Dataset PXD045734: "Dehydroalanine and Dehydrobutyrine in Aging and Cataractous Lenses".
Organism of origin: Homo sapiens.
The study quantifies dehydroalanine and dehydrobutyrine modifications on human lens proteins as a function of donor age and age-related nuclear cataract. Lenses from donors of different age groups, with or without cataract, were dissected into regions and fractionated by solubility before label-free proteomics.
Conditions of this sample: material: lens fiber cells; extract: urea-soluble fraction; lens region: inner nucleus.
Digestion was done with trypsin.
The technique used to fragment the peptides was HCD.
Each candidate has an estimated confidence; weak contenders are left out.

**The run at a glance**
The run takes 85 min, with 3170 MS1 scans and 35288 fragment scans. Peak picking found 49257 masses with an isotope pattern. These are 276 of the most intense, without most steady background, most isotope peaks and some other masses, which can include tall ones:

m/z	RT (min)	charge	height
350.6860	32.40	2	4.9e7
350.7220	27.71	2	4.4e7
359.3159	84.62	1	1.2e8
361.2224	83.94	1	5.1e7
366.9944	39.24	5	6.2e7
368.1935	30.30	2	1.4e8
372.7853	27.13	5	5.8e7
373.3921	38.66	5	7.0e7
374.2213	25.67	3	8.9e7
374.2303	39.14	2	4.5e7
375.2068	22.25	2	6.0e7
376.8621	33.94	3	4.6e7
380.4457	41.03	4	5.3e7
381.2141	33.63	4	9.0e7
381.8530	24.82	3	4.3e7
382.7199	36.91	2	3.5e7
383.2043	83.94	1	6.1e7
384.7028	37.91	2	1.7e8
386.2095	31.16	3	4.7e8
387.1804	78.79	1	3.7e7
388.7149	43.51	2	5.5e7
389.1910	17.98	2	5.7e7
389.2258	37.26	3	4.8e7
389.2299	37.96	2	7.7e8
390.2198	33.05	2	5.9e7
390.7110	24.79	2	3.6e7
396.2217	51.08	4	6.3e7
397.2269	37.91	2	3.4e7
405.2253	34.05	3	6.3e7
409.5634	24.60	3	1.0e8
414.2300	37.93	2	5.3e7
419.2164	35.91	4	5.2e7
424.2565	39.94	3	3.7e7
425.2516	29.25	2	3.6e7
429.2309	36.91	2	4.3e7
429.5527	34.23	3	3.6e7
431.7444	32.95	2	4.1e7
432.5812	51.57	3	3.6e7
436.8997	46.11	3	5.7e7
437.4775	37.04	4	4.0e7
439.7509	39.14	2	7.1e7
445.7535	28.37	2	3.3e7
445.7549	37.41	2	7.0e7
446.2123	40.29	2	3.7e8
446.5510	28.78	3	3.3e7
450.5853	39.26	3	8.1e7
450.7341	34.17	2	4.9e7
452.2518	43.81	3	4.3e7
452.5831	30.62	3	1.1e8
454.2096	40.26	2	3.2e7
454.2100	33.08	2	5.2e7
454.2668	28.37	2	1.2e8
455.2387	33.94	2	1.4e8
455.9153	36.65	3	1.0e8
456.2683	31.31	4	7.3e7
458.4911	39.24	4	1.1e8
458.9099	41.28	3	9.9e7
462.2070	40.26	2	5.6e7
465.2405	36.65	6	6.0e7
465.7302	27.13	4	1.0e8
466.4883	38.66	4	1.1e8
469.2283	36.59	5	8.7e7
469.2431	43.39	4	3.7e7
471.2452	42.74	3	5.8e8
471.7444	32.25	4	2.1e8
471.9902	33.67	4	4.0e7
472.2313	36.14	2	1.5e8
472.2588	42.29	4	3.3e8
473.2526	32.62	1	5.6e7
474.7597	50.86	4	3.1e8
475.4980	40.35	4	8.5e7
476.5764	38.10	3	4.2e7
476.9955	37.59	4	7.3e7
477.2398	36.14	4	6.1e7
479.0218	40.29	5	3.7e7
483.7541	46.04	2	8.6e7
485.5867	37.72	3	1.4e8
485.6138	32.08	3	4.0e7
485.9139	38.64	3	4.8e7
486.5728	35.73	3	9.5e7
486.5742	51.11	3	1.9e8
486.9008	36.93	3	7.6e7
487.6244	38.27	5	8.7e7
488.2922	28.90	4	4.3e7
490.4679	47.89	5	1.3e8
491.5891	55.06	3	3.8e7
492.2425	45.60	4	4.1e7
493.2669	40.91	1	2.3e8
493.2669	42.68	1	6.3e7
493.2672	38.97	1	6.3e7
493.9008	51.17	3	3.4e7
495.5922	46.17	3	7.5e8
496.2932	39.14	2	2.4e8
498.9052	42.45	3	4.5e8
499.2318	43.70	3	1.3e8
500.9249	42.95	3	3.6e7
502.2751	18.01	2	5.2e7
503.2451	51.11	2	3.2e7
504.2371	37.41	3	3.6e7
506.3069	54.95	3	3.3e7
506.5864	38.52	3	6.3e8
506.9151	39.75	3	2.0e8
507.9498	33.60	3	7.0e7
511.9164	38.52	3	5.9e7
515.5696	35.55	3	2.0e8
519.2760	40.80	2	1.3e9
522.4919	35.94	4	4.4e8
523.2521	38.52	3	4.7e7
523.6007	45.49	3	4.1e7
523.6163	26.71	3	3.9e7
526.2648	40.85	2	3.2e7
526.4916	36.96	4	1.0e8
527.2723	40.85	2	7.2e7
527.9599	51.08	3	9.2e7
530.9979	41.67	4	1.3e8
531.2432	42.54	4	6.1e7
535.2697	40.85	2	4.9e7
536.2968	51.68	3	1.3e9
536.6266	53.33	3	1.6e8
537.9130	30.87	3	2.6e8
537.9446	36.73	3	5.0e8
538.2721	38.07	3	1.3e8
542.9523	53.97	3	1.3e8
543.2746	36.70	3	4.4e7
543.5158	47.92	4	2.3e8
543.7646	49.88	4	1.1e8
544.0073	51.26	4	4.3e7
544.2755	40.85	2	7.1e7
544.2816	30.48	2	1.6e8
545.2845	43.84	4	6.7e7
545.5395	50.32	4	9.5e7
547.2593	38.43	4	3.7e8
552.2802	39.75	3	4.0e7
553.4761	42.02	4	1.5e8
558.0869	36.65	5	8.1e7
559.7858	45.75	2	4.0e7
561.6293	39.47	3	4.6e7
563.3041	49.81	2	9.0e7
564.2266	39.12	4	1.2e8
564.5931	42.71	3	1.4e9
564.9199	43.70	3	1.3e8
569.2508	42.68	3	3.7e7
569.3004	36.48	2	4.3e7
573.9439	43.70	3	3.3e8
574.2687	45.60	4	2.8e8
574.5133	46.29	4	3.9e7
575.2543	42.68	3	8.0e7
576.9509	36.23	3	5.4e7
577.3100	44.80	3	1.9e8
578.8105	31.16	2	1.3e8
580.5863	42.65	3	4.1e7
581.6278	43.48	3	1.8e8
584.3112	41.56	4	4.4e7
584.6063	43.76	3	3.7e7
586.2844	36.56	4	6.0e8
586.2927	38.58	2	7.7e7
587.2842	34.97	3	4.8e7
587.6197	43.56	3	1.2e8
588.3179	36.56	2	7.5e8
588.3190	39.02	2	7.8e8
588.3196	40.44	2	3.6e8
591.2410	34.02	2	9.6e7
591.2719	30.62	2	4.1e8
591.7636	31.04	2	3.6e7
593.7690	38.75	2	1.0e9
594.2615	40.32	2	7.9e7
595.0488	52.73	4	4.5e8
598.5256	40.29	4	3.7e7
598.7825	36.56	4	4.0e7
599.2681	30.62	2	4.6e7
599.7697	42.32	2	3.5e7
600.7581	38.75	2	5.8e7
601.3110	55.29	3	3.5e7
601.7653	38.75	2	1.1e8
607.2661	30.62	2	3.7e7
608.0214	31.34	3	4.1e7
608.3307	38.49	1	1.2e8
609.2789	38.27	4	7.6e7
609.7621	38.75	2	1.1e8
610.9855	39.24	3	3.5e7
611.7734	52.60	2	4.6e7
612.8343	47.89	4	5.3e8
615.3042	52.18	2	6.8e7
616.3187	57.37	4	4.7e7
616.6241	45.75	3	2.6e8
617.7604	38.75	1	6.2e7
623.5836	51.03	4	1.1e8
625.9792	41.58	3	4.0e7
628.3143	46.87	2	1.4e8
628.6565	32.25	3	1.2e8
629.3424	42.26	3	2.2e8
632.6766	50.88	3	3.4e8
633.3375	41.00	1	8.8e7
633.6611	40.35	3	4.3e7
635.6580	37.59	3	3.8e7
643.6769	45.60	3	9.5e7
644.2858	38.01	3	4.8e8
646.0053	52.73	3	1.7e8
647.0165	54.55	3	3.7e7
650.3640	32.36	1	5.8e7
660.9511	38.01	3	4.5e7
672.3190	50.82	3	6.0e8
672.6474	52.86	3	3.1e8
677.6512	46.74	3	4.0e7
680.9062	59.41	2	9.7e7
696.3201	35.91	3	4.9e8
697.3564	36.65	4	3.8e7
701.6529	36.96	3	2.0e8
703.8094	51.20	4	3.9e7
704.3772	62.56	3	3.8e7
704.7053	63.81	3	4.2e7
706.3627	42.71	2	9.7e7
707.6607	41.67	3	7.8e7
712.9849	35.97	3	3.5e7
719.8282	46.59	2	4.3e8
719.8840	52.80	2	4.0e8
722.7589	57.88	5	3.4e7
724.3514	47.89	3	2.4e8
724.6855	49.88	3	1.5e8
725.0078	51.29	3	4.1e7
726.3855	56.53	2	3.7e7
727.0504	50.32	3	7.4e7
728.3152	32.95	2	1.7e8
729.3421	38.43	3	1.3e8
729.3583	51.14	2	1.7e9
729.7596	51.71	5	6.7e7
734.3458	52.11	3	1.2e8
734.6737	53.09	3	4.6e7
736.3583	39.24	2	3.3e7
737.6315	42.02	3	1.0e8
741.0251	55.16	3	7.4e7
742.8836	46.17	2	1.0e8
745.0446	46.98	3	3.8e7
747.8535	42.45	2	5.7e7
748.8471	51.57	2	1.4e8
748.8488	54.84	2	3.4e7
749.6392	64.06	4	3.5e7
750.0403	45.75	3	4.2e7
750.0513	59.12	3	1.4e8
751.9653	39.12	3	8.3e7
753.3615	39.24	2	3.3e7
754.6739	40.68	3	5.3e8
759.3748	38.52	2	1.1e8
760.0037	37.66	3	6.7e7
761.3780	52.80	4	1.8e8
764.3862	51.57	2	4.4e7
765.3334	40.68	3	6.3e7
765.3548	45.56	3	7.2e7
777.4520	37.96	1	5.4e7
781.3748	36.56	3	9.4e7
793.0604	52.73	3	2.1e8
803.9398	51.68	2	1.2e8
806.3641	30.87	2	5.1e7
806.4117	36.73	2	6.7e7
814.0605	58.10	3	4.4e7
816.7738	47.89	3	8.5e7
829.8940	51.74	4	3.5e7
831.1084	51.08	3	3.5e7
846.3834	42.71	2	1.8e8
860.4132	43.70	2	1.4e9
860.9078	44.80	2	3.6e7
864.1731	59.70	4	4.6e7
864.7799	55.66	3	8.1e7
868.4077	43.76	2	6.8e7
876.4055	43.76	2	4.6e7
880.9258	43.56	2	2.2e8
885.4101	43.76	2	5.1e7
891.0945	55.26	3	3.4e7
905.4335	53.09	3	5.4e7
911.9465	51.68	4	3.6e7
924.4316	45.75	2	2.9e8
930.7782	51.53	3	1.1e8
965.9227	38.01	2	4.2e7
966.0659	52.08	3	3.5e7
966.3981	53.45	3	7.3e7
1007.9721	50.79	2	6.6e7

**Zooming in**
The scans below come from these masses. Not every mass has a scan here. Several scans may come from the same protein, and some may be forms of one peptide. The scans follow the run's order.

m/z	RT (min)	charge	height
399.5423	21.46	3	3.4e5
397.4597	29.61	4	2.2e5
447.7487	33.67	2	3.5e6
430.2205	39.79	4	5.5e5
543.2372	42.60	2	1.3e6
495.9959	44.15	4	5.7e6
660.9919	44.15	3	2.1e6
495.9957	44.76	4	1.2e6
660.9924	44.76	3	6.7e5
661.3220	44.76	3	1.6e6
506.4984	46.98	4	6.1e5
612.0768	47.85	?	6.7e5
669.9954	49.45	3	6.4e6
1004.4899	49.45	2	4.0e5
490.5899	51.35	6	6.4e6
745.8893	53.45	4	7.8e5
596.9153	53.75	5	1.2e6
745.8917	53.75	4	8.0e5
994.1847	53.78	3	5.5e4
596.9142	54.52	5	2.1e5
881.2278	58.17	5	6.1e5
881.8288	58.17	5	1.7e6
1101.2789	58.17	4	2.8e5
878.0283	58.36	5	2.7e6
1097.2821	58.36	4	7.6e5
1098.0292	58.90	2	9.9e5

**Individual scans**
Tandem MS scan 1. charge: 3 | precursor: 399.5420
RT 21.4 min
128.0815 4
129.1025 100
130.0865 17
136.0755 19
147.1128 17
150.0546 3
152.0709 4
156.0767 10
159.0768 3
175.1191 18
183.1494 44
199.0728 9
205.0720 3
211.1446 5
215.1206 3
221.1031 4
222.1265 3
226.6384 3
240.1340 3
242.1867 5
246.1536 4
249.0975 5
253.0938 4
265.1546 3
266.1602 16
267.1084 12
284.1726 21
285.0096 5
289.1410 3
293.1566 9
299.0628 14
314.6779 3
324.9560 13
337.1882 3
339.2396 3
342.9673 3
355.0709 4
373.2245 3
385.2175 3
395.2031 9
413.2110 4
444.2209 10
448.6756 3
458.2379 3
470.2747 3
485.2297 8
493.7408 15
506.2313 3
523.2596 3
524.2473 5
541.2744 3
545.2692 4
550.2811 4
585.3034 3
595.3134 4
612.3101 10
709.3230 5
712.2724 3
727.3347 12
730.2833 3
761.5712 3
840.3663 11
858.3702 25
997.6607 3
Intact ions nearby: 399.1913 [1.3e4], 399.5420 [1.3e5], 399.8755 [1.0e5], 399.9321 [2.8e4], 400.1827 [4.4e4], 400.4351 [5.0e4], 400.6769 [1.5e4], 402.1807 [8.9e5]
Proposed peptide: PIKMDAQEHK
Confidence: firm, 99%
Other possibilities: none in contention
Fragment matches:
129.1025: y1-18
130.0865: y1-17
147.1128: y1
183.1494: a2
211.1446: b2
226.6384: b4-18^2
242.1867: int(IK)
249.0975: int(EH-18)
266.1602: y2-18
267.1084: int(EH)
284.1726: y2
293.1566: b5^2
339.2396: b3
373.2245: int(IKM)
395.2031: y3-18
413.2110: y3
470.2747: b4
485.2297: y8-17^2
493.7408: y8^2
523.2596: y4-18
524.2473: y4-17
541.2744: y4
550.2811: y9^2
585.3034: b5
612.3101: y5
709.3230: y6-18
727.3347: y6
840.3663: y7-18
858.3702: y7

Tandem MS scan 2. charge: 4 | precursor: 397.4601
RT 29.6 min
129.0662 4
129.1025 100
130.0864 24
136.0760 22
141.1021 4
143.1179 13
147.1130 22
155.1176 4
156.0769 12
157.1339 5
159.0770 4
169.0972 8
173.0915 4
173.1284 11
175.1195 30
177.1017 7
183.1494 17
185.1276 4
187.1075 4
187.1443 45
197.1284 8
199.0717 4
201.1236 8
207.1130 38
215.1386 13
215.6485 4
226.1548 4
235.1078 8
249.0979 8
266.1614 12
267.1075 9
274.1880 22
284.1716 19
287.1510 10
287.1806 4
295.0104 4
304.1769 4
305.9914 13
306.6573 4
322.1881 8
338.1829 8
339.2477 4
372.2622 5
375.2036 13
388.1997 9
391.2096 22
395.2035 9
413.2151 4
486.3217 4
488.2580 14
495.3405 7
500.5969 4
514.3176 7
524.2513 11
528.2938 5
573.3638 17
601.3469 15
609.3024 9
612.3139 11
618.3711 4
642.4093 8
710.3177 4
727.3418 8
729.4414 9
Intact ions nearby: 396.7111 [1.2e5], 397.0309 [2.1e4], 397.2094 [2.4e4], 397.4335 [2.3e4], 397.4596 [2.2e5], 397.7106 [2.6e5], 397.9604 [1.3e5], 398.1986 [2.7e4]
Relative to scan 1, this peptide measures about 390.21 Da heavier. Recurring here: that scan's y1, y2, y3, y5 and y6. Shifted by that mass: scan 1's b2 to 601.3469 (b5 here), b3 to 729.4414 (b6 here).
Proposed peptide: SFRPIKMDAQEHK
Confidence: firm, 99%
Other possibilities: none in contention
Fragment matches:
129.1025: y1-18
130.0864: y1-17
147.1130: y1
207.1130: y3^2
235.1078: b2
266.1614: y2-18
284.1716: y2
306.6573: y5^2
391.2096: b3
395.2035: y3-18
413.2151: y3
488.2580: b4
495.3405: int(RPIK)
500.5969: y12^3
514.3176: int(FRPI)
524.2513: y4-17
601.3469: b5
612.3139: y5
710.3177: y6-17
727.3418: y6
729.4414: b6

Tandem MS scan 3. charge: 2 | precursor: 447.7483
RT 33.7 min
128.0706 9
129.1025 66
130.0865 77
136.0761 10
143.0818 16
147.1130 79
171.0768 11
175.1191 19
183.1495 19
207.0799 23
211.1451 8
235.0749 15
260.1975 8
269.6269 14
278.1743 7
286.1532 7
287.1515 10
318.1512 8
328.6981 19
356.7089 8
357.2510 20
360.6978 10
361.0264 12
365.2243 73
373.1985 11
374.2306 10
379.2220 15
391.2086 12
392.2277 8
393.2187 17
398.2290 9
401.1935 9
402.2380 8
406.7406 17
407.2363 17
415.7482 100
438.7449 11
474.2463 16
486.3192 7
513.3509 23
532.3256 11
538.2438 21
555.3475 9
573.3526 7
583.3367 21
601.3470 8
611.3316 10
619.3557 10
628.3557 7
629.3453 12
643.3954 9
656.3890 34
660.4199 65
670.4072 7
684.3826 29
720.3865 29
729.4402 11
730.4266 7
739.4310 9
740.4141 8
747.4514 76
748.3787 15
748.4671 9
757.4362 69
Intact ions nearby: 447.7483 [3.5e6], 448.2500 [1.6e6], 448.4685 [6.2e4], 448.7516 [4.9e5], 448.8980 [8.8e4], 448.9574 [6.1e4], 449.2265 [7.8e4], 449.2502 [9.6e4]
Proposed peptide: M[+15.9949]SFRPIK
Confidence: firm, 99%
Other possibilities: none in contention
Fragment matches:
129.1025: y1-18
130.0865: y1-17
147.1130: y1
171.0768: b2-64
183.1495: int(PI-28)
207.0799: a2
211.1451: int(PI)
235.0749: b2
260.1975: y2
269.6269: b4^2
318.1512: b5^2
357.2510: y3
365.2243: y6-18^2
373.1985: int(SFR-18)
374.2306: y6^2
391.2086: int(SFR)
415.7482: parent-64^2
438.7449: parent-18^2
474.2463: b4-64
513.3509: y4
538.2438: b4
643.3954: y5-17
660.4199: y5
684.3826: b6-64
720.3865: a6
729.4402: y6-18
730.4266: y6-17
747.4514: y6
748.3787: b6

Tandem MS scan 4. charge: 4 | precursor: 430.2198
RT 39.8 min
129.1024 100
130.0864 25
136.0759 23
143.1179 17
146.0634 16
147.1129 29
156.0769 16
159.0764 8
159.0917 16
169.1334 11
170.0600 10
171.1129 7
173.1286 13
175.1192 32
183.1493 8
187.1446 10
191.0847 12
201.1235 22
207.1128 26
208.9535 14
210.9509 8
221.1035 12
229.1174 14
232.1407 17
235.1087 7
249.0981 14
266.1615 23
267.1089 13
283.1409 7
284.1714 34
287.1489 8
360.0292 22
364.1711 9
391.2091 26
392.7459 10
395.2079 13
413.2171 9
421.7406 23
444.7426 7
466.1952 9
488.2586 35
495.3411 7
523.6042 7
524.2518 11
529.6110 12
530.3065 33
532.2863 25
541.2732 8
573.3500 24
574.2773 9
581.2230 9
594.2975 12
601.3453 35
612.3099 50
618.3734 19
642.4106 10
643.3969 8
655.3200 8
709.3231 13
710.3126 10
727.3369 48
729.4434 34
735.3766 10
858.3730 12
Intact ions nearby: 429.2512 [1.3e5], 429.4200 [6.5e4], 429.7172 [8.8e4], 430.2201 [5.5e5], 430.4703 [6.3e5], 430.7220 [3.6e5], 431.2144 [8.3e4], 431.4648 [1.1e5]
Against scan 2, this peptide measures about 131.04 Da heavier. Shared peaks include scan 2's y1, y2, y3, y3^2, y5 and y6.
Proposed peptide: MSFRPIKMDAQEHK
Confidence: firm, 99%
Other possibilities: none in contention
Fragment matches:
129.1024: y1-18
130.0864: y1-17
147.1129: y1
191.0847: a2
207.1128: y3^2
266.1615: y2-18
284.1714: y2
364.1711: y6^2
391.2091: int(SFR)
395.2079: y3-18
413.2171: y3
421.7406: b7-18^2
488.2586: int(SFRP)
495.3411: int(RPIK)
524.2518: y4-17
529.6110: y13^3
541.2732: y4
594.2975: y5-18
612.3099: y5
709.3231: y6-18
710.3126: y6-17
727.3369: y6
858.3730: y7

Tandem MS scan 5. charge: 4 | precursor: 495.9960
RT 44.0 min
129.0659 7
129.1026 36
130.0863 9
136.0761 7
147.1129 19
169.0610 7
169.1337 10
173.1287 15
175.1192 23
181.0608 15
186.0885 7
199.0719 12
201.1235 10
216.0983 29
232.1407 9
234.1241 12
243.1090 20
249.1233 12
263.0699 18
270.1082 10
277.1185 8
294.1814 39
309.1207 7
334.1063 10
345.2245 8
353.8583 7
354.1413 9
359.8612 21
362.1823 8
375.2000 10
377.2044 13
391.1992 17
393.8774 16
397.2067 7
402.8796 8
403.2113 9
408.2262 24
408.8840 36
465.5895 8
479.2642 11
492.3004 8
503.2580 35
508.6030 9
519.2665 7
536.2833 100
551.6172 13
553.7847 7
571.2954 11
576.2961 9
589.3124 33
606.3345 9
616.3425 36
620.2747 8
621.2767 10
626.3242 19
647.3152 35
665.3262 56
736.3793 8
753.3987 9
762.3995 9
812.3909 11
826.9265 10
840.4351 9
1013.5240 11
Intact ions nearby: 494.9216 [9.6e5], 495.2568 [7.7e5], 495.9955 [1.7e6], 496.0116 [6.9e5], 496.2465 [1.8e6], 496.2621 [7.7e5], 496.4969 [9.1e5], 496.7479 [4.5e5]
Proposed peptide: M[+15.9949]DAQEHKISLFEGANFK
Confidence: firm, 99%
Other possibilities: none in contention
Fragment matches:
129.1026: y1-18
130.0863: y1-17
147.1129: y1
199.0719: b2-64
243.1090: int(GAN)
263.0699: b2
270.1082: b3-64
294.1814: y2
334.1063: b3
391.1992: y3-17
408.2262: y3
479.2642: y4
536.2833: y5
647.3152: y6-18
665.3262: y6
812.3909: y7

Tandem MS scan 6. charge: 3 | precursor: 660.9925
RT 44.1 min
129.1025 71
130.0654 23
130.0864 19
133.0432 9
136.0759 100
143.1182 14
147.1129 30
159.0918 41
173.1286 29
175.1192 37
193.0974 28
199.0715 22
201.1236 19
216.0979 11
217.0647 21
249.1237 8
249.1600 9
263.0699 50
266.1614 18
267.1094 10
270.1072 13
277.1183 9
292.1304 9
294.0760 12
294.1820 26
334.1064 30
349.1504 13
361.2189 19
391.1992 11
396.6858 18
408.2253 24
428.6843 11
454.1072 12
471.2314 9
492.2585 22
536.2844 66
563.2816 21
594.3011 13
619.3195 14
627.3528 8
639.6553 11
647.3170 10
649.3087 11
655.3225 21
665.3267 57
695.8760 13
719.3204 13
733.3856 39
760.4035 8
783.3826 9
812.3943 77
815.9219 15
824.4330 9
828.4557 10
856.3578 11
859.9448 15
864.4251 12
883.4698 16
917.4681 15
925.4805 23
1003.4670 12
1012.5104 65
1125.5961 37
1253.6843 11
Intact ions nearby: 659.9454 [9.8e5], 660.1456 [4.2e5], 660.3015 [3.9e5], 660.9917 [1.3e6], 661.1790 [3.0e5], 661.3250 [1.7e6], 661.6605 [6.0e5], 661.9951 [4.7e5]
Same neutral mass as scan 5, in a different charge state and at about the same time. Shared peaks include that scan's b2, b3, y1, y2, y3, y5, y6 and y7.
Proposed peptide: M[+15.9949]DAQEHKISLFEGANFK
Confidence: firm, 99%
Other possibilities: none in contention
Fragment matches:
129.1025: y1-18
130.0864: y1-17
147.1129: y1
173.1286: int(IS-28)
199.0715: b2-64
201.1236: int(IS)
249.1237: int(FE-28)
263.0699: b2
266.1614: int(HK)
267.1094: int(EH)
270.1072: b3-64
277.1183: int(FE)
294.1820: y2
334.1064: b3
391.1992: y3-17
408.2253: y3
428.6843: b7^2
536.2844: y5
627.3528: y11^2
639.6553: parent-64^3
647.3170: y6-18
665.3267: y6
695.8760: y12^2
760.4035: y13^2
812.3943: y7
815.9219: y14-17^2
824.4330: y14^2
856.3578: b7
859.9448: y15^2
917.4681: y16^2
925.4805: y8
1012.5104: y9
1125.5961: y10
1253.6843: y11

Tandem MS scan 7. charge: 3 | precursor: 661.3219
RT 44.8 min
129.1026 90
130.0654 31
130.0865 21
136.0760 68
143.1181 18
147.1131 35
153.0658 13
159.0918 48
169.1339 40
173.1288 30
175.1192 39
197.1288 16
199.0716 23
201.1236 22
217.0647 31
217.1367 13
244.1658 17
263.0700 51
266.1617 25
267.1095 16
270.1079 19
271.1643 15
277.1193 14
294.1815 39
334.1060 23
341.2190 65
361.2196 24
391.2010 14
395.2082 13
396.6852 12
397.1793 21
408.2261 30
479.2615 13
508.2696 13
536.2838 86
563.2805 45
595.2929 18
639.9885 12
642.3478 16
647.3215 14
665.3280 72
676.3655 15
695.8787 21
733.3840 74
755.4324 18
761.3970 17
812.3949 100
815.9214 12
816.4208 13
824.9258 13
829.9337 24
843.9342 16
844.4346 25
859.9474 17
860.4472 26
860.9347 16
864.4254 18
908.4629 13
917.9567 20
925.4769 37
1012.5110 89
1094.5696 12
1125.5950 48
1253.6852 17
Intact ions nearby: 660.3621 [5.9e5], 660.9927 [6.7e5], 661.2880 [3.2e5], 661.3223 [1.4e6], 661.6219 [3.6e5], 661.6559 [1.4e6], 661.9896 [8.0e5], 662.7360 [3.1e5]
Proposed peptide: M[+15.9949]DAQEHKISLFEGANFK isolated at M+1
Confidence: tentative, 50%
Other possibilities: M[+15.9949]DAQ[+0.9840]EHKISLFEGANFK (tentative, 40%)
Fragment matches, taking the likeliest candidate:
129.1026: y1-18
130.0865: y1-17
147.1131: y1
199.0716: b2-64
263.0700: b2
270.1079: b3-64
294.1815: y2
334.1060: b3
391.2010: y3-17
408.2261: y3
479.2615: y4
536.2838: y5
647.3215: y6-18
665.3280: y6
695.8787: y12^2
812.3949: y7
815.9214: y14-17^2
816.4208: y14-17^2 13C
859.9474: y15^2
860.4472: y15^2 13C
925.4769: y8
1012.5110: y9
1125.5950: y10
1253.6852: y11

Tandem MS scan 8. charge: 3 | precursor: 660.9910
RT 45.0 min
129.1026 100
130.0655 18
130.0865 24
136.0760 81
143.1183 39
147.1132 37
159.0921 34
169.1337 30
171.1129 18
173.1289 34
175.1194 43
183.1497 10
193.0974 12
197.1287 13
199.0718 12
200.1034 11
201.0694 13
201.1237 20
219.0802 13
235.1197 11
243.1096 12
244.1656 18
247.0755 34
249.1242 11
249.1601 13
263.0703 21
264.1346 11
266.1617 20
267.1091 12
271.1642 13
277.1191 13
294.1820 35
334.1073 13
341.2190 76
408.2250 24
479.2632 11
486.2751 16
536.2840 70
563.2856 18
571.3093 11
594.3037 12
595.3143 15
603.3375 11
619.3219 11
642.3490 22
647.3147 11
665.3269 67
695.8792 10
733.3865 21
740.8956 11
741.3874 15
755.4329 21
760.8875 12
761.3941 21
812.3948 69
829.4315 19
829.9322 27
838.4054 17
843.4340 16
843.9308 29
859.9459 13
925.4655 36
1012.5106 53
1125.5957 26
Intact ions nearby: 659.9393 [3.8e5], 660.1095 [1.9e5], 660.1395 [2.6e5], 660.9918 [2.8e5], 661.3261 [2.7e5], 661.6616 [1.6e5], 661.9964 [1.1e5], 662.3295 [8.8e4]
The same neutral mass as scan 5, in a different charge state. The peaks in common include that scan's b3, y1, y2, y3, y4, y5, y6 and y7.
Proposed peptide: M[+15.9949]DAQEHKISLFEGANFK
Confidence: firm, 99%
Other possibilities: none in contention
Fragment matches:
129.1026: y1-18
130.0865: y1-17
147.1132: y1
199.0718: b2-64
243.1096: int(GAN)
263.0703: b2
294.1820: y2
334.1073: b3
408.2250: y3
479.2632: y4
536.2840: y5
647.3147: y6-18
665.3269: y6
695.8792: y12^2
812.3948: y7
859.9459: y15^2
1012.5106: y9
1125.5957: y10

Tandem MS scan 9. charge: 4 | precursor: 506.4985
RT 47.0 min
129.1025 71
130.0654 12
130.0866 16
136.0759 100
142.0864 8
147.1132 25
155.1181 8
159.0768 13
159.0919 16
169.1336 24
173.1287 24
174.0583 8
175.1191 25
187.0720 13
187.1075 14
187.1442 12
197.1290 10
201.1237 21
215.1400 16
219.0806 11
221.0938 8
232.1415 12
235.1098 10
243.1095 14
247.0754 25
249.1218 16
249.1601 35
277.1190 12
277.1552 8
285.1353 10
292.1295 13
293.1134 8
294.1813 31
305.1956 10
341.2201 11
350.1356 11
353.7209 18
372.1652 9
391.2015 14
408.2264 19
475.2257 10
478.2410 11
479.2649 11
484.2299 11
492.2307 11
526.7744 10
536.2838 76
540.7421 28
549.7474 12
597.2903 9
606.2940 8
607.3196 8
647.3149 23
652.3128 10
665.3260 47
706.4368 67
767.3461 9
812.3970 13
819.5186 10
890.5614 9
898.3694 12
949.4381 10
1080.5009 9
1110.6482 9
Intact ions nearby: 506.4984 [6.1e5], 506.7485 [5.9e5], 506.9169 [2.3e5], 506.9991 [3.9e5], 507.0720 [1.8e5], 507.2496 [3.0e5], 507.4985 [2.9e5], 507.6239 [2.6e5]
Against scan 6, the neutral mass is about 42.01 Da heavier. Shared peaks include that scan's y1, y2, y3, y5, y6 and y7. Moved by the same mass: scan 6's b7 to 898.3694.
Proposed peptide: MDAQEHK[+58.0055]ISLFEGANFK
Confidence: fair, 70%
Other possibilities: none in contention
Fragment matches:
129.1025: y1-18
130.0866: y1-17
147.1132: y1
219.0806: a2
243.1095: int(GAN)
247.0754: b2
277.1552: y2-17
294.1813: y2
391.2015: y3-17
408.2264: y3
479.2649: y4
536.2838: y5
540.7421: b9-18^2
549.7474: b9^2
597.2903: b10-18^2
606.2940: b10^2
647.3149: y6-18
665.3260: y6
812.3970: y7
898.3694: b7

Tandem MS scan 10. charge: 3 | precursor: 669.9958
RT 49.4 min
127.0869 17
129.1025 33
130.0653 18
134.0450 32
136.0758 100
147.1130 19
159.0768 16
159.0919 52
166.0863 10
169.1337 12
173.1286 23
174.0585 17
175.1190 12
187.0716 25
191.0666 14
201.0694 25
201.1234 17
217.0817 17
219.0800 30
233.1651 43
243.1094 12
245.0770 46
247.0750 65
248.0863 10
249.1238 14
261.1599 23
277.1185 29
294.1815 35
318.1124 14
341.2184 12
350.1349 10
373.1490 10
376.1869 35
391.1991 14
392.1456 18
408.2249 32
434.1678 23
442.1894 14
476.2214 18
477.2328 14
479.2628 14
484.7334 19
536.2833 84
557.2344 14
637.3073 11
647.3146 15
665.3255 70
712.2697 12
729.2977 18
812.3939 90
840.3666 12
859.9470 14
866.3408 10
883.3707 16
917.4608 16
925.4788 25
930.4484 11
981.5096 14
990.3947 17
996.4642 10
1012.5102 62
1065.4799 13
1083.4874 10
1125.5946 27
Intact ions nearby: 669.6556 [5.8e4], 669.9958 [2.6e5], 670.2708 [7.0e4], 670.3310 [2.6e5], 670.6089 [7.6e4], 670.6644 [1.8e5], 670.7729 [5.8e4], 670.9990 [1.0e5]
Against scan 6, this peptide measures about 27.01 Da heavier. The peaks in common include scan 6's y2, y3, y5, y6, y7, y8, y9 and y10. Shifted by that mass, divided by the ion's charge: scan 6's b7 to 883.3707, b7^2 to 442.1894.
Proposed peptide: MDAQEHK[+43.0058]ISLFEGANFK
Confidence: good, 90%
Other possibilities: none in contention
Fragment matches:
129.1025: y1-18
147.1130: y1
159.0768: int(DA-28)
173.1286: int(IS-28)
187.0716: int(DA)
201.1234: int(IS)
219.0800: a2
233.1651: int(LF-28)
243.1094: int(GAN)
247.0750: b2
249.1238: int(FE-28)
261.1599: int(LF)
277.1185: int(FE)
294.1815: y2
318.1124: b3
391.1991: y3-17
408.2249: y3
442.1894: b7^2
477.2328: int(SLFE)
479.2628: y4
536.2833: y5
647.3146: y6-18
665.3255: y6
712.2697: b6
812.3939: y7
866.3408: b7-17
883.3707: b7
925.4788: y8
930.4484: y16-17^2
996.4642: b8
1012.5102: y9
1065.4799: b9-18
1083.4874: b9
1125.5946: y10

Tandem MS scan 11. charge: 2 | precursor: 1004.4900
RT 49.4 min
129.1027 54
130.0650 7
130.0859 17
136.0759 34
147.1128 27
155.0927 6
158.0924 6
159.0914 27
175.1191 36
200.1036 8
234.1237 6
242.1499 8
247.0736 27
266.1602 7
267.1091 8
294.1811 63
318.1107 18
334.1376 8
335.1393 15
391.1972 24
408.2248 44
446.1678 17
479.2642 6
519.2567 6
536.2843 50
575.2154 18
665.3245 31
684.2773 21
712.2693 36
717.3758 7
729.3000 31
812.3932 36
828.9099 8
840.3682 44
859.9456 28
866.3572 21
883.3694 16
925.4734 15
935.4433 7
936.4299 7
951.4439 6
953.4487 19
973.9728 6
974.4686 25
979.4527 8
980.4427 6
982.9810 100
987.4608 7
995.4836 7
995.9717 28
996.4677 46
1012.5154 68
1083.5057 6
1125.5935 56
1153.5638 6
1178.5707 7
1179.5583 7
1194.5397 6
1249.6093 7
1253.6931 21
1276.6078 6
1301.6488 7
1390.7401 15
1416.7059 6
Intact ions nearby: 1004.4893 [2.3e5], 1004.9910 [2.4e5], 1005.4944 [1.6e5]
Same neutral mass as scan 10, at another charge and at about the same time. Recurring here: that scan's y3, y4, y5, y6, y7, y8, y9 and y10.
Proposed peptide: MDAQEHK[+43.0058]ISLFEGANFK
Confidence: good, 90%
Other possibilities: none in contention
Fragment matches:
129.1027: y1-18
130.0859: y1-17
147.1128: y1
200.1036: int(AQ)
247.0736: b2
267.1091: int(EH)
294.1811: y2
318.1107: b3
334.1376: int(FEG)
391.1972: y3-17
408.2248: y3
446.1678: b4
479.2642: y4
519.2567: y5-17
536.2843: y5
575.2154: b5
665.3245: y6
684.2773: a6
712.2693: b6
717.3758: y12^2
812.3932: y7
866.3572: b7-17
883.3694: b7
925.4734: y8
995.4836: parent-18^2
995.9717: parent-17^2
996.4677: b8
1012.5154: y9
1083.5057: b9
1125.5935: y10
1178.5707: b10-18
1179.5583: b10-17
1416.7059: y12-17

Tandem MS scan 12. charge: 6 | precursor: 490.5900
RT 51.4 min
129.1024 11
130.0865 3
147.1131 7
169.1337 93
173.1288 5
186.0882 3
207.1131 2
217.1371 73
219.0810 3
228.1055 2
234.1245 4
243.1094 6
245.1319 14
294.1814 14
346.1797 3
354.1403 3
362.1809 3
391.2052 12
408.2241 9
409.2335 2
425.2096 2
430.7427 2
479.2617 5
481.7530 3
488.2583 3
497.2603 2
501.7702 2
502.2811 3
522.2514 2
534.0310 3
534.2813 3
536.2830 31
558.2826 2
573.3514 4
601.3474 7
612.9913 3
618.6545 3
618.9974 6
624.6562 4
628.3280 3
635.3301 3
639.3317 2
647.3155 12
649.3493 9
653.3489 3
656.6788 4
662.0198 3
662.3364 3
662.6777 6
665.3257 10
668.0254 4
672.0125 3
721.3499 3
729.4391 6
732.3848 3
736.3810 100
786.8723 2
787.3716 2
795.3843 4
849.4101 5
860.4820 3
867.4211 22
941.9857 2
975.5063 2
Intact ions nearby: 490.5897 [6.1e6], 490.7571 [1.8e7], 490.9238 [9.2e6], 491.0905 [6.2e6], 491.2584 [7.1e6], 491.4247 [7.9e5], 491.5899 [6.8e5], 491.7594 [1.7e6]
Proposed peptide: LMSFRPIKMDAQ[+0.9840]EHKISLFEGANFK
Confidence: tentative, 45%
Other possibilities: LMSFRPIKMDAQEHKISLFEGANFK isolated at M+1 (speculative, 35%)
Fragment matches, taking the likeliest candidate:
129.1024: y1-18
130.0865: y1-17
147.1131: y1
186.0882: int(AN)
217.1371: a2
219.0810: int(MS)
243.1094: int(GAN)
245.1319: b2
294.1814: y2
408.2241: y3
479.2617: y4
488.2583: int(SFRP)
522.2514: int(MSFR)
536.2830: y5
635.3301: b5
647.3155: y6-18
665.3257: y6
672.0125: b17^3
732.3848: b6
736.3810: y19^3

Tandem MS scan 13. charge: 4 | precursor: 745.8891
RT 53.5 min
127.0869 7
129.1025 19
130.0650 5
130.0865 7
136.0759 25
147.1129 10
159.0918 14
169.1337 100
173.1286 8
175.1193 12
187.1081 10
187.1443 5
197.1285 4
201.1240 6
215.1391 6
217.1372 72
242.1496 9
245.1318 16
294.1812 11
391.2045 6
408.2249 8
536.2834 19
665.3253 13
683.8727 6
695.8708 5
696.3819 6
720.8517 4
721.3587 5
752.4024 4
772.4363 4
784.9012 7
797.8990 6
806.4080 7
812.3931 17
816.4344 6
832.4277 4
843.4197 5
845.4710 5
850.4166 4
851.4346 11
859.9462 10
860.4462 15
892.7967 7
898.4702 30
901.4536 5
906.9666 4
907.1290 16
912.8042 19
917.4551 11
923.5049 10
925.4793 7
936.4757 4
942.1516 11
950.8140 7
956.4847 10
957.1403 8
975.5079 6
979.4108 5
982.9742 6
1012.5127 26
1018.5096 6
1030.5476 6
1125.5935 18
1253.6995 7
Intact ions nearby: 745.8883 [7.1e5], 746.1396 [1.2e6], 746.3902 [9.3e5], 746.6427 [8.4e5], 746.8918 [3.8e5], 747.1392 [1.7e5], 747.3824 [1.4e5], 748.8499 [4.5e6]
Relative to scan 10, the neutral mass is about 972.56 Da heavier. Recurring here: that scan's y2, y3, y5, y6, y7, y8, y9 and y10.
Proposed peptide: LMSFRPIK[+43.0058]MDAQEHKISLFEGANFK
Confidence: good, 90%
Other possibilities: none in contention
Fragment matches:
129.1025: y1-18
130.0865: y1-17
147.1129: y1
173.1286: int(IS-28)
201.1240: int(IS)
217.1372: a2
245.1318: b2
294.1812: y2
408.2249: y3
536.2834: y5
665.3253: y6
695.8708: y12^2
812.3931: y7
845.4710: b7
851.4346: y15-17^2
859.9462: y15^2
860.4462: y15^2 13C
912.8042: y23^3
917.4551: y16^2
925.4793: y8
956.4847: y24^3
982.9742: y17^2
1012.5127: y9
1125.5935: y10
1253.6995: y11

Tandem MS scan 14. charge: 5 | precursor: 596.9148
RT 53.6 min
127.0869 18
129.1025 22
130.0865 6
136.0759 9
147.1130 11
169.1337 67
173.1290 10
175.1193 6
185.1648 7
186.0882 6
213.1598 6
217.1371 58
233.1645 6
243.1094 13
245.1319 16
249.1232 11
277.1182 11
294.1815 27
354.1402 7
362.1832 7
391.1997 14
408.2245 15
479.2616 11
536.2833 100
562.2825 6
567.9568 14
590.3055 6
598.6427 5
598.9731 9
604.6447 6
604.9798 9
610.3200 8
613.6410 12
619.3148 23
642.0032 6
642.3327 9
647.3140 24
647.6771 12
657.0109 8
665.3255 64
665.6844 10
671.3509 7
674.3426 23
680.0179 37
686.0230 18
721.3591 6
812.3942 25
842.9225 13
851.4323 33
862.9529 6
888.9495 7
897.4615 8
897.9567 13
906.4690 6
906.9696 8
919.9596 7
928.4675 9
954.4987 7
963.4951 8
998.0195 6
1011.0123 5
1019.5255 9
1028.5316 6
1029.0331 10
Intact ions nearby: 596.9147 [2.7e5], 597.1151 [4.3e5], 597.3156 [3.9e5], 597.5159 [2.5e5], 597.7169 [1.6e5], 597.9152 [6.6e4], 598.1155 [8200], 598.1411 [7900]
Same neutral mass as scan 13, at another charge and at about the same time. A modification may sit on another residue here, which would move the fragments between the two sites. Recurring here: scan 13's b2, y1, y2, y3, y5, y6 and y7.
Proposed peptide: LMSFRPIKMDAQEHK[+43.0058]ISLFEGANFK
Confidence: good, 85%
Other possibilities: none in contention
Fragment matches:
129.1025: y1-18
130.0865: y1-17
147.1130: y1
186.0882: int(AN)
217.1371: a2
243.1094: int(GAN)
245.1319: b2
249.1232: int(FE-28)
277.1182: int(FE)
294.1815: y2
391.1997: y3-17
408.2245: y3
479.2616: y4
536.2833: y5
562.2825: b14^3
610.3200: b10^2
619.3148: b15^3
647.3140: y6-18
657.0109: b16^3
665.3255: y6
686.0230: b17^3
812.3942: y7
842.9225: b14^2
919.9596: b15-17^2
928.4675: b15^2
1019.5255: b17-18^2
1028.5316: b17^2
1029.0331: b17^2 13C

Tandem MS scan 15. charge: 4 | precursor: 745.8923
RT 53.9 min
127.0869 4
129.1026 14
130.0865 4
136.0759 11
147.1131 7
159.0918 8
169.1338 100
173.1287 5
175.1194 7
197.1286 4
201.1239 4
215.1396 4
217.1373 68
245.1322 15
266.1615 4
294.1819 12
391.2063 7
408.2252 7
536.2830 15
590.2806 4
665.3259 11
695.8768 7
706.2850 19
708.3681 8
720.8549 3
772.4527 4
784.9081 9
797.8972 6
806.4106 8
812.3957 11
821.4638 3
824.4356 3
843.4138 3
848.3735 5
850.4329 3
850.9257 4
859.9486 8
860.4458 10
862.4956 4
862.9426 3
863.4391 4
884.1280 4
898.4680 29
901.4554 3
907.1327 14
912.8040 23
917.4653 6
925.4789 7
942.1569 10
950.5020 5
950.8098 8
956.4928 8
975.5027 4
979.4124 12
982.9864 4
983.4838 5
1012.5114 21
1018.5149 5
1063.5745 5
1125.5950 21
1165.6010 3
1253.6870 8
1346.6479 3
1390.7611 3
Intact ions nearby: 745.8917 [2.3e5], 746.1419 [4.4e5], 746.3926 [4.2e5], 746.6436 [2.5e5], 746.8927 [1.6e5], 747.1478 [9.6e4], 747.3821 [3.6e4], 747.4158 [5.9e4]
The same neutral mass as scan 14, at another charge and at about the same time. A modification may sit on another residue here, which would move the fragments between the two sites. Recurring here: scan 14's b2, y1, y2, y3, y5, y6 and y7.
Proposed peptide: LMSFRPIK[+43.0058]MDAQEHKISLFEGANFK
Confidence: good, 85%
Other possibilities: none in contention
Fragment matches:
129.1026: y1-18
130.0865: y1-17
147.1131: y1
173.1287: int(IS-28)
201.1239: int(IS)
217.1373: a2
245.1322: b2
266.1615: int(HK)
294.1819: y2
391.2063: int(SFR)
408.2252: y3
536.2830: y5
665.3259: y6
695.8768: y12^2
812.3957: y7
824.4356: y14^2
859.9486: y15^2
860.4458: y15^2 13C
912.8040: y23^3
917.4653: y16^2
925.4789: y8
956.4928: y24^3
982.9864: y17^2
983.4838: y17^2 13C
1012.5114: y9
1125.5950: y10
1253.6870: y11
1390.7611: y12

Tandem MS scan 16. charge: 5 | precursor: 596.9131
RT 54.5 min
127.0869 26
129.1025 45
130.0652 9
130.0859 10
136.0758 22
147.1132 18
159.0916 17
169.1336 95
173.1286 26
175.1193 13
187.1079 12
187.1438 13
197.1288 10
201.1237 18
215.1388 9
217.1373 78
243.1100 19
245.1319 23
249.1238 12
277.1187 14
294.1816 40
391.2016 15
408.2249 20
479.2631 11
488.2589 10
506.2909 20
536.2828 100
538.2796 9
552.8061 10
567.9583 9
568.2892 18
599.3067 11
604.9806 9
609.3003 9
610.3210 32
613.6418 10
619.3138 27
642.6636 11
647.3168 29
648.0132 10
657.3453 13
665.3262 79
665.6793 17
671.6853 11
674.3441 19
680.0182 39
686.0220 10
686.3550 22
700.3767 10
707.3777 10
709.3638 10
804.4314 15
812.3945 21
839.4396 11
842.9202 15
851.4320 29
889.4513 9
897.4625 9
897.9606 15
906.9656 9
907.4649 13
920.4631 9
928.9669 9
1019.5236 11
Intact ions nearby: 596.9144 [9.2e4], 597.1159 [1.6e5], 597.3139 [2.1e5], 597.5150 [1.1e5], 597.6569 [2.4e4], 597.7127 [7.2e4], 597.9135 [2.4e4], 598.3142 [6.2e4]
Proposed peptide: no peptide assigned

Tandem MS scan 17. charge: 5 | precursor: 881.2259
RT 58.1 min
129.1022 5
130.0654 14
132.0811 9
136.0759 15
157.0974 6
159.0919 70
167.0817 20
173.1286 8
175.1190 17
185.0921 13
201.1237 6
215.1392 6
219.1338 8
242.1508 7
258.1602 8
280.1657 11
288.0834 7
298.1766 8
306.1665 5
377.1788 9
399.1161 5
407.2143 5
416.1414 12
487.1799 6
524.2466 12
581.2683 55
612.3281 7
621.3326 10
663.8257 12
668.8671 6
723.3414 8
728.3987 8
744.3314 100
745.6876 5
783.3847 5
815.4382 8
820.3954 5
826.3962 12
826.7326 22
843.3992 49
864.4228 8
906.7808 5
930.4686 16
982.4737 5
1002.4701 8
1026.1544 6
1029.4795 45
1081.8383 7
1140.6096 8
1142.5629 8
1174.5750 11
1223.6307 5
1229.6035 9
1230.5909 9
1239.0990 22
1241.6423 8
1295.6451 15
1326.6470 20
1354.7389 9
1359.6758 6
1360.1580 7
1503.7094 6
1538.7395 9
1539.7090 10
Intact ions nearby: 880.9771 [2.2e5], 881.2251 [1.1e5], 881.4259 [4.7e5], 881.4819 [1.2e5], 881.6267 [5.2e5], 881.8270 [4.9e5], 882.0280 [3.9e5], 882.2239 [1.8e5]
Proposed peptide: M[+15.9949]DAQEHKISLFEGANFKGNTIEIQGDDAPSLWVYGFSDR
Confidence: good, 90%
Other possibilities: none in contention
Fragment matches:
136.0759: Y immonium
157.0974: int(PS-28)
159.0919: W immonium
167.0817: int(PS-18)
173.1286: int(IS-28)
175.1190: y1
185.0921: int(PS)
201.1237: int(IS)
215.1392: int(TI)
242.1508: int(IQ)
280.1657: int(PSL-18)
288.0834: int(GDD)
298.1766: int(PSL)
377.1788: y3
416.1414: int(QGDD)
524.2466: y4
581.2683: y5
663.8257: y11^2
723.3414: b12^2
744.3314: y6
745.6876: b20^3
783.3847: b21^3
826.3962: b22^3
826.7326: b22^3 13C
843.3992: y7
906.7808: b24^3
1002.4701: b27^3
1026.1544: b28^3
1029.4795: y8
1142.5629: y9
1174.5750: b21^2
1229.6035: y10
1230.5909: b22-17^2
1239.0990: b22^2
1295.6451: b23^2
1326.6470: y11
1359.6758: b24^2

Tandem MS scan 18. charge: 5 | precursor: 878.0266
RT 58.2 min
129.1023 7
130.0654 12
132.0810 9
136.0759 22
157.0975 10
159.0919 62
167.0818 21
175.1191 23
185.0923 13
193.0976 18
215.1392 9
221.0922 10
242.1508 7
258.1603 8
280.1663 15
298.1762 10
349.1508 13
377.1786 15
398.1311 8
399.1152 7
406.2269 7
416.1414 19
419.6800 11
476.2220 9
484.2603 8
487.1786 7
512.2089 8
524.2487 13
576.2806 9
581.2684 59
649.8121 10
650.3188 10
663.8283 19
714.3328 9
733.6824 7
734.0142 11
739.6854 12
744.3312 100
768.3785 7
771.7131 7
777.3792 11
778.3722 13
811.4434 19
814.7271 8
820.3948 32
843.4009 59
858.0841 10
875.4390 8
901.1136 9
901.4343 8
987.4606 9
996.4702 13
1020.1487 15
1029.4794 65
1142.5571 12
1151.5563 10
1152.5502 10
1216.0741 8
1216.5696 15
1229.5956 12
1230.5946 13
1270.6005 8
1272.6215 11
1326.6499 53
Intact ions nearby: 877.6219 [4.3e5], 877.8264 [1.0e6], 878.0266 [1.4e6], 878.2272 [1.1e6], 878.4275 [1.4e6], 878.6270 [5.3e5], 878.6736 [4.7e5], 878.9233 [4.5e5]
Against scan 17, the neutral mass is about 16.00 Da lighter. Shared peaks include that scan's y5, y6, y7, y8, y9, y10, y11 and y11^2.
Proposed peptide: MDAQEHKISLFEGANFKGNTIEIQGDDAPSLWVYGFSDR
Confidence: good, 90%
Other possibilities: none in contention
Fragment matches:
136.0759: Y immonium
157.0975: int(PS-28)
159.0919: W immonium
167.0818: int(PS-18)
175.1191: y1
185.0923: int(PS)
193.0976: int(YG-28)
215.1392: int(TI)
221.0922: int(YG)
242.1508: int(IQ)
280.1663: int(PSL-18)
298.1762: int(PSL)
377.1786: y3
416.1414: int(QGDD)
524.2487: y4
581.2684: y5
663.8283: y11^2
744.3312: y6
843.4009: y7
1029.4794: y8
1142.5571: y9
1229.5956: y10
1230.5946: y10 13C
1326.6499: y11

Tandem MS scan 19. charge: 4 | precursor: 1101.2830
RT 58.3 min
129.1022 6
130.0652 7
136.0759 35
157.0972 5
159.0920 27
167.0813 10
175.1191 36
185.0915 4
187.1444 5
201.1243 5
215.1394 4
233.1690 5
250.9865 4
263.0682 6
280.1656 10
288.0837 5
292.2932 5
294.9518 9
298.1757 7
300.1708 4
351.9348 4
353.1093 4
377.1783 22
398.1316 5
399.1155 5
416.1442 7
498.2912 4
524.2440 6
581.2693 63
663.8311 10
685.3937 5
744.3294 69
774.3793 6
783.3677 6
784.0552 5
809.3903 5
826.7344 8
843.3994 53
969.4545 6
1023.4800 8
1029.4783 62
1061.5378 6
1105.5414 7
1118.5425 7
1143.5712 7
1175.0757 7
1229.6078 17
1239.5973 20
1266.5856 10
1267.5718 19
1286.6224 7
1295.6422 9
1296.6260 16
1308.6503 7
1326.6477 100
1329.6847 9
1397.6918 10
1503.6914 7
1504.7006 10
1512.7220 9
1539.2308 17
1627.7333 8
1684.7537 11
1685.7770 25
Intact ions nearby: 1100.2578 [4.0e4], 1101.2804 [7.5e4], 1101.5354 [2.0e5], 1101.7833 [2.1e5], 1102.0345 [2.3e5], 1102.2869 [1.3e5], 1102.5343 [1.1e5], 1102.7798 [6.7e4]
Same neutral mass as scan 17, in a different charge state and at about the same time. Recurring here: that scan's y4, y5, y6, y7, y8, y10, y11 and y11^2.
Proposed peptide: M[+15.9949]DAQEHKISLFEGANFKGNTIEIQGDDAPSLWVYGFSDR
Confidence: good, 90%
Other possibilities: none in contention
Fragment matches:
136.0759: Y immonium
157.0972: int(PS-28)
159.0920: W immonium
167.0813: int(PS-18)
175.1191: y1
185.0915: int(PS)
187.1444: int(TI-28)
201.1243: int(IS)
215.1394: int(TI)
263.0682: b2
280.1656: int(PSL-18)
288.0837: int(GDD)
298.1757: int(PSL)
300.1708: int(LW)
377.1783: y3
416.1442: int(QGDD)
524.2440: y4
581.2693: y5
663.8311: y11^2
744.3294: y6
783.3677: b21^3
843.3994: y7
969.4545: b8
1029.4783: y8
1229.6078: y10
1286.6224: b23-18^2
1295.6422: b23^2
1308.6503: y11-18
1326.6477: y11
1397.6918: y12
1512.7220: y13
1627.7333: y14
1684.7537: y15

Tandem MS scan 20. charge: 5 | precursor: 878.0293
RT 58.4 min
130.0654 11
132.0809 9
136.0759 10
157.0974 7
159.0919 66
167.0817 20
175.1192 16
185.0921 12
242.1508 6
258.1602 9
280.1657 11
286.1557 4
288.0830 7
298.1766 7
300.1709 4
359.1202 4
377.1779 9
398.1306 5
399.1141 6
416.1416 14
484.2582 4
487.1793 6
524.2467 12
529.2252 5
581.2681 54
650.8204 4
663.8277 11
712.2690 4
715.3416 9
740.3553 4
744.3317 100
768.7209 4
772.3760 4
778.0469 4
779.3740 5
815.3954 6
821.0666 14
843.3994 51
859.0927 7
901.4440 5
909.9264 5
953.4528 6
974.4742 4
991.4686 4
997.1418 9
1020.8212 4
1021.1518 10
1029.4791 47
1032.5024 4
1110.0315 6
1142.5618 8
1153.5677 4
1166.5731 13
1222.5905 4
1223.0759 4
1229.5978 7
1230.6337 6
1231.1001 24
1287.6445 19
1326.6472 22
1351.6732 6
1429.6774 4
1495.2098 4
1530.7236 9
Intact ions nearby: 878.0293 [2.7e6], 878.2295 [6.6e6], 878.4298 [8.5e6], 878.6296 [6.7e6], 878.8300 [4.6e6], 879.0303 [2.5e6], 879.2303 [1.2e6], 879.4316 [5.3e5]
Same precursor as scan 18 and at about the same time. Shared peaks include that scan's y5, y6, y7, y8, y9, y10, y11 and y11^2.
Proposed peptide: MDAQEHKISLFEGANFKGNTIEIQGDDAPSLWVYGFSDR
Confidence: firm, 99%
Other possibilities: none in contention
Fragment matches:
136.0759: Y immonium
157.0974: int(PS-28)
159.0919: W immonium
167.0817: int(PS-18)
175.1192: y1
185.0921: int(PS)
242.1508: int(IQ)
258.1602: int(WV-28)
280.1657: int(PSL-18)
286.1557: int(WV)
288.0830: int(GDD)
298.1766: int(PSL)
300.1709: int(LW)
359.1202: int(GDDA)
377.1779: y3
416.1416: int(QGDD)
484.2582: int(PSLW)
524.2467: y4
581.2681: y5
650.8204: b11^2
663.8277: y11^2
712.2690: b6
715.3416: b12^2
740.3553: b20^3
744.3317: y6
778.0469: b21^3
779.3740: b14^2
821.0666: b22^3
843.3994: y7
901.4440: b24^3
909.9264: b16^2
953.4528: b8
997.1418: b27^3
1020.8212: b28^3
1021.1518: b28^3 13C
1029.4791: y8
1110.0315: b20^2
1142.5618: y9
1153.5677: b10
1166.5731: b21^2
1222.5905: b22-17^2
1229.5978: y10
1231.1001: b22^2
1287.6445: b23^2
1326.6472: y11
1351.6732: b24^2
1429.6774: b12
1495.2098: b27^2
1530.7236: b28^2

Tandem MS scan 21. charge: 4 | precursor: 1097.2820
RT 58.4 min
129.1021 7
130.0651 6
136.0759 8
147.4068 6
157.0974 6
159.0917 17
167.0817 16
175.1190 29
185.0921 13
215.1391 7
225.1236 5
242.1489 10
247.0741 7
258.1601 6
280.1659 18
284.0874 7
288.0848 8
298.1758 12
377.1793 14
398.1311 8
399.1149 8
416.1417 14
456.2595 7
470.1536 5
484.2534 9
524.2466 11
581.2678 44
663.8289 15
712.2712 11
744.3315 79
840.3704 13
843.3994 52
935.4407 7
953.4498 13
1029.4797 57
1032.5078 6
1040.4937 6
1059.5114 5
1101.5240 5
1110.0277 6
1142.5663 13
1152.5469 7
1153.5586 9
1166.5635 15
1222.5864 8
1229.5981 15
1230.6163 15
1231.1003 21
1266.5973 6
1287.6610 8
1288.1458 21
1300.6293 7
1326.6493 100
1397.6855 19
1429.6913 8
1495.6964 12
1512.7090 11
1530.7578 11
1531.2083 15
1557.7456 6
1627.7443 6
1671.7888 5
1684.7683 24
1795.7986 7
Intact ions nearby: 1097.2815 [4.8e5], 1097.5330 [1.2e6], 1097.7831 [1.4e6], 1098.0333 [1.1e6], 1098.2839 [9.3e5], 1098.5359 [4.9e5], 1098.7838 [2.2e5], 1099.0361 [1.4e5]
Same neutral mass as scan 18, in a different charge state and at about the same time. Recurring here: that scan's y5, y6, y7, y8, y9, y10, y11 and y11^2.
Proposed peptide: MDAQEHKISLFEGANFKGNTIEIQGDDAPSLWVYGFSDR
Confidence: firm, 99%
Other possibilities: none in contention
Fragment matches:
136.0759: Y immonium
157.0974: int(PS-28)
159.0917: W immonium
167.0817: int(PS-18)
175.1190: y1
185.0921: int(PS)
215.1391: int(TI)
242.1489: int(IQ)
247.0741: b2
280.1659: int(PSL-18)
288.0848: int(GDD)
298.1758: int(PSL)
377.1793: y3
416.1417: int(QGDD)
484.2534: int(PSLW)
524.2466: y4
581.2678: y5
663.8289: y11^2
712.2712: b6
744.3315: y6
840.3704: b7
843.3994: y7
935.4407: b8-18
953.4498: b8
1029.4797: y8
1040.4937: b9
1059.5114: b19^2
1101.5240: b20-17^2
1110.0277: b20^2
1142.5663: y9
1153.5586: b10
1166.5635: b21^2
1222.5864: b22-17^2
1229.5981: y10
1231.1003: b22^2
1300.6293: b11
1326.6493: y11
1397.6855: y12
1429.6913: b12
1495.6964: y13-17
1512.7090: y13
1557.7456: b14
1627.7443: y14
1671.7888: b15
1684.7683: y15
1795.7986: y16-17

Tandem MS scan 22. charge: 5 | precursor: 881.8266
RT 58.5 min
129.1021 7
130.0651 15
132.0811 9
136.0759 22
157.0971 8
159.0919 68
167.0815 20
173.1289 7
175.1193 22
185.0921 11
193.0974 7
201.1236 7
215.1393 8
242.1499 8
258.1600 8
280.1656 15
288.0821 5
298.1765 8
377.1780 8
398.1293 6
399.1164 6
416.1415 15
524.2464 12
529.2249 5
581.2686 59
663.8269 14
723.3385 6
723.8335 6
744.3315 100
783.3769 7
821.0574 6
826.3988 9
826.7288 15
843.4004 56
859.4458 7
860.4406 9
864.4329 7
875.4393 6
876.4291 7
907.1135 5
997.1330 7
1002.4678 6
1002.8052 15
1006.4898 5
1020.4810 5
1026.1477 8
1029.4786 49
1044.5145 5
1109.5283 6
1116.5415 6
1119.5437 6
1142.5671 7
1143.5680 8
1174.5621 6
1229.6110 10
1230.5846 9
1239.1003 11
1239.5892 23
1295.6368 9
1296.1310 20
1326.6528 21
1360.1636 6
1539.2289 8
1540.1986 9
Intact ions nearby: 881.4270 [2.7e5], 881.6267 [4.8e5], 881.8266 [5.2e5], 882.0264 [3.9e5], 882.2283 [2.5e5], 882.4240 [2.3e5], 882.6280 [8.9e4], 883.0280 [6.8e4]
Proposed peptide: M[+15.9949]DAQEHKISLFEGANFKGNTIEIQGDDAPSLWVYGFSDR isolated at M+3
Confidence: speculative, 25%
Other possibilities: M[+15.9949]DAQEHKISLFEGANFKGN[+0.9840]TIEIQGDDAPSLWVYGFSDR isolated at M+2 (speculative, 20%); M[+15.9949]DAQEHKISLFEGAN[+0.9840]FKGNTIEIQGDDAPSLWVYGFSDR isolated at M+2 (speculative, 20%); M[+15.9949]DAQ[+0.9840]EHKISLFEGANFKGNTIEIQGDDAPSLWVYGFSDR isolated at M+2 (speculative, 15%)
Fragment matches, taking the likeliest candidate:
136.0759: Y immonium
157.0971: int(PS-28)
159.0919: W immonium
167.0815: int(PS-18)
173.1289: int(IS-28)
175.1193: y1
185.0921: int(PS)
201.1236: int(IS)
215.1393: int(TI)
242.1499: int(IQ)
280.1656: int(PSL-18)
288.0821: int(GDD)
298.1765: int(PSL)
377.1780: y3
416.1415: int(QGDD)
524.2464: y4
581.2686: y5
663.8269: y11^2
723.3385: b12^2
723.8335: b12^2 13C
744.3315: y6
783.3769: b21^3
826.3988: b22^3
826.7288: b22^3 13C
843.4004: y7
1002.4678: b27^3
1002.8052: b27^3 13C
1026.1477: b28^3
1029.4786: y8
1109.5283: b20-17^2
1142.5671: y9
1143.5680: y9 13C
1174.5621: b21^2
1230.5846: b22-17^2
1239.1003: b22^2
1295.6368: b23^2
1296.1310: b23^2 13C
1326.6528: y11

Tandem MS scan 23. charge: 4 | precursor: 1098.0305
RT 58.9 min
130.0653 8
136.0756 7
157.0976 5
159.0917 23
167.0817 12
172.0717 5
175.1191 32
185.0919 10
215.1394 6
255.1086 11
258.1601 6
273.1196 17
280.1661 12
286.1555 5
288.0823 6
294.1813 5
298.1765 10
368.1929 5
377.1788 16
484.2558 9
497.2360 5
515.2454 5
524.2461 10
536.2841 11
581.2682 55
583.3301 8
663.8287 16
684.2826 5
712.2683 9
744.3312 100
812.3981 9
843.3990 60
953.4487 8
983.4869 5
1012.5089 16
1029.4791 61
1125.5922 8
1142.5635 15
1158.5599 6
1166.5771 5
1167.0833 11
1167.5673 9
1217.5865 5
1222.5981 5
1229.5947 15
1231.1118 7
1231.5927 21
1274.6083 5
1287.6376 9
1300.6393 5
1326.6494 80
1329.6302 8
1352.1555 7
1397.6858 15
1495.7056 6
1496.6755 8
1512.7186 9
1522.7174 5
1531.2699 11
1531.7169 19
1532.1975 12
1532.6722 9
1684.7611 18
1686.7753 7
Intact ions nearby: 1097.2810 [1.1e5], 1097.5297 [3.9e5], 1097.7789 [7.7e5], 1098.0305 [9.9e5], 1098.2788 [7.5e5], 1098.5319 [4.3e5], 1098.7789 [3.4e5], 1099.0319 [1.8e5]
Proposed peptide: MDAQEHKISLFEGANFKGNTIEIQGDDAPSLWVYGFSDR isolated at M+3
Confidence: tentative, 40%
Other possibilities: MDAQEHKISLFEGANFKGN[+0.9840]TIEIQGDDAPSLWVYGFSDR isolated at M+2 (speculative, 20%); MDAQEHKISLFEGAN[+0.9840]FKGNTIEIQGDDAPSLWVYGFSDR isolated at M+2 (speculative, 20%); MDAQEHKISLFEGANFKGNTIEIQ[+0.9840]GDDAPSLWVYGFSDR isolated at M+2 (speculative, 15%)
Fragment matches, taking the likeliest candidate:
136.0756: Y immonium
157.0976: int(PS-28)
159.0917: W immonium
167.0817: int(PS-18)
172.0717: int(GN)
175.1191: y1
185.0919: int(PS)
215.1394: int(TI)
258.1601: int(WV-28)
273.1196: y2-17
280.1661: int(PSL-18)
286.1555: int(WV)
288.0823: int(GDD)
298.1765: int(PSL)
377.1788: y3
484.2558: int(PSLW)
515.2454: y8^2
524.2461: y4
581.2682: y5
663.8287: y11^2
712.2683: b6
744.3312: y6
843.3990: y7
953.4487: b8
1029.4791: y8
1142.5635: y9
1166.5771: b21^2
1167.0833: b21^2 13C
1229.5947: y10
1287.6376: b23^2
1300.6393: b11
1326.6494: y11
1397.6858: y12
1512.7186: y13
1684.7611: y15

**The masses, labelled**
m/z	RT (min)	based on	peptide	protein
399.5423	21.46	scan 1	PIKMDAQEHK	CRYBB1
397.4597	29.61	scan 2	SFRPIKMDAQEHK	CRYBB1
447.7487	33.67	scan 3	M[+15.9949]SFRPIK	CRYBB1
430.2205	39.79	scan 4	MSFRPIKMDAQEHK	CRYBB1
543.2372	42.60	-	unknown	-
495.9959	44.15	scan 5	M[+15.9949]DAQEHKISLFEGANFK	CRYBB1
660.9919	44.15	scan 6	M[+15.9949]DAQEHKISLFEGANFK	CRYBB1
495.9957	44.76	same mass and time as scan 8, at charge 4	M[+15.9949]DAQEHKISLFEGANFK	CRYBB1
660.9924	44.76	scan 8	M[+15.9949]DAQEHKISLFEGANFK	CRYBB1
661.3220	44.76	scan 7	M[+15.9949]DAQEHKISLFEGANFK isolated at M+1 (uncertain)	CRYBB1
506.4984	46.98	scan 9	MDAQEHK[+58.0055]ISLFEGANFK (uncertain)	CRYBB1, if the peptide is right
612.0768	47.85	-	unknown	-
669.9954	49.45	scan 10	MDAQEHK[+43.0058]ISLFEGANFK	CRYBB1
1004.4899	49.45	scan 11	MDAQEHK[+43.0058]ISLFEGANFK	CRYBB1
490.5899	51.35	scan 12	LMSFRPIKMDAQ[+0.9840]EHKISLFEGANFK (only a guess)	CRYBB1, if the peptide is right
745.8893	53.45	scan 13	LMSFRPIK[+43.0058]MDAQEHKISLFEGANFK	CRYBB1
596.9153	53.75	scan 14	LMSFRPIKMDAQEHK[+43.0058]ISLFEGANFK	CRYBB1
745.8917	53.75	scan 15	LMSFRPIK[+43.0058]MDAQEHKISLFEGANFK	CRYBB1
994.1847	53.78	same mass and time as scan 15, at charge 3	LMSFRPIK[+43.0058]MDAQEHKISLFEGANFK	CRYBB1
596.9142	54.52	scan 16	unknown	-
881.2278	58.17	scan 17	M[+15.9949]DAQEHKISLFEGANFKGNTIEIQGDDAPSLWVYGFSDR	CRYBB1
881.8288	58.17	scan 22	M[+15.9949]DAQEHKISLFEGANFKGNTIEIQGDDAPSLWVYGFSDR isolated at M+3 (uncertain)	CRYBB1
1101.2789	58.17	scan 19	M[+15.9949]DAQEHKISLFEGANFKGNTIEIQGDDAPSLWVYGFSDR	CRYBB1
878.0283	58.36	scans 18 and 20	MDAQEHKISLFEGANFKGNTIEIQGDDAPSLWVYGFSDR	CRYBB1
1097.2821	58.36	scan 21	MDAQEHKISLFEGANFKGNTIEIQGDDAPSLWVYGFSDR	CRYBB1
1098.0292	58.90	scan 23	MDAQEHKISLFEGANFKGNTIEIQGDDAPSLWVYGFSDR isolated at M+3 (uncertain)	CRYBB1

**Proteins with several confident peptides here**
- Scans 1, 2, 3, 4, 5, 6, 7, 8, 10, 11, 13, 14, 15, 17, 18, 19, 20, 21, 22 and 23: 7 peptides of Beta-crystallin B1 (CRYBB1, P53674). These scans cover residues 136-182 of its 252 residues. Scans 9 and 12 may belong here too.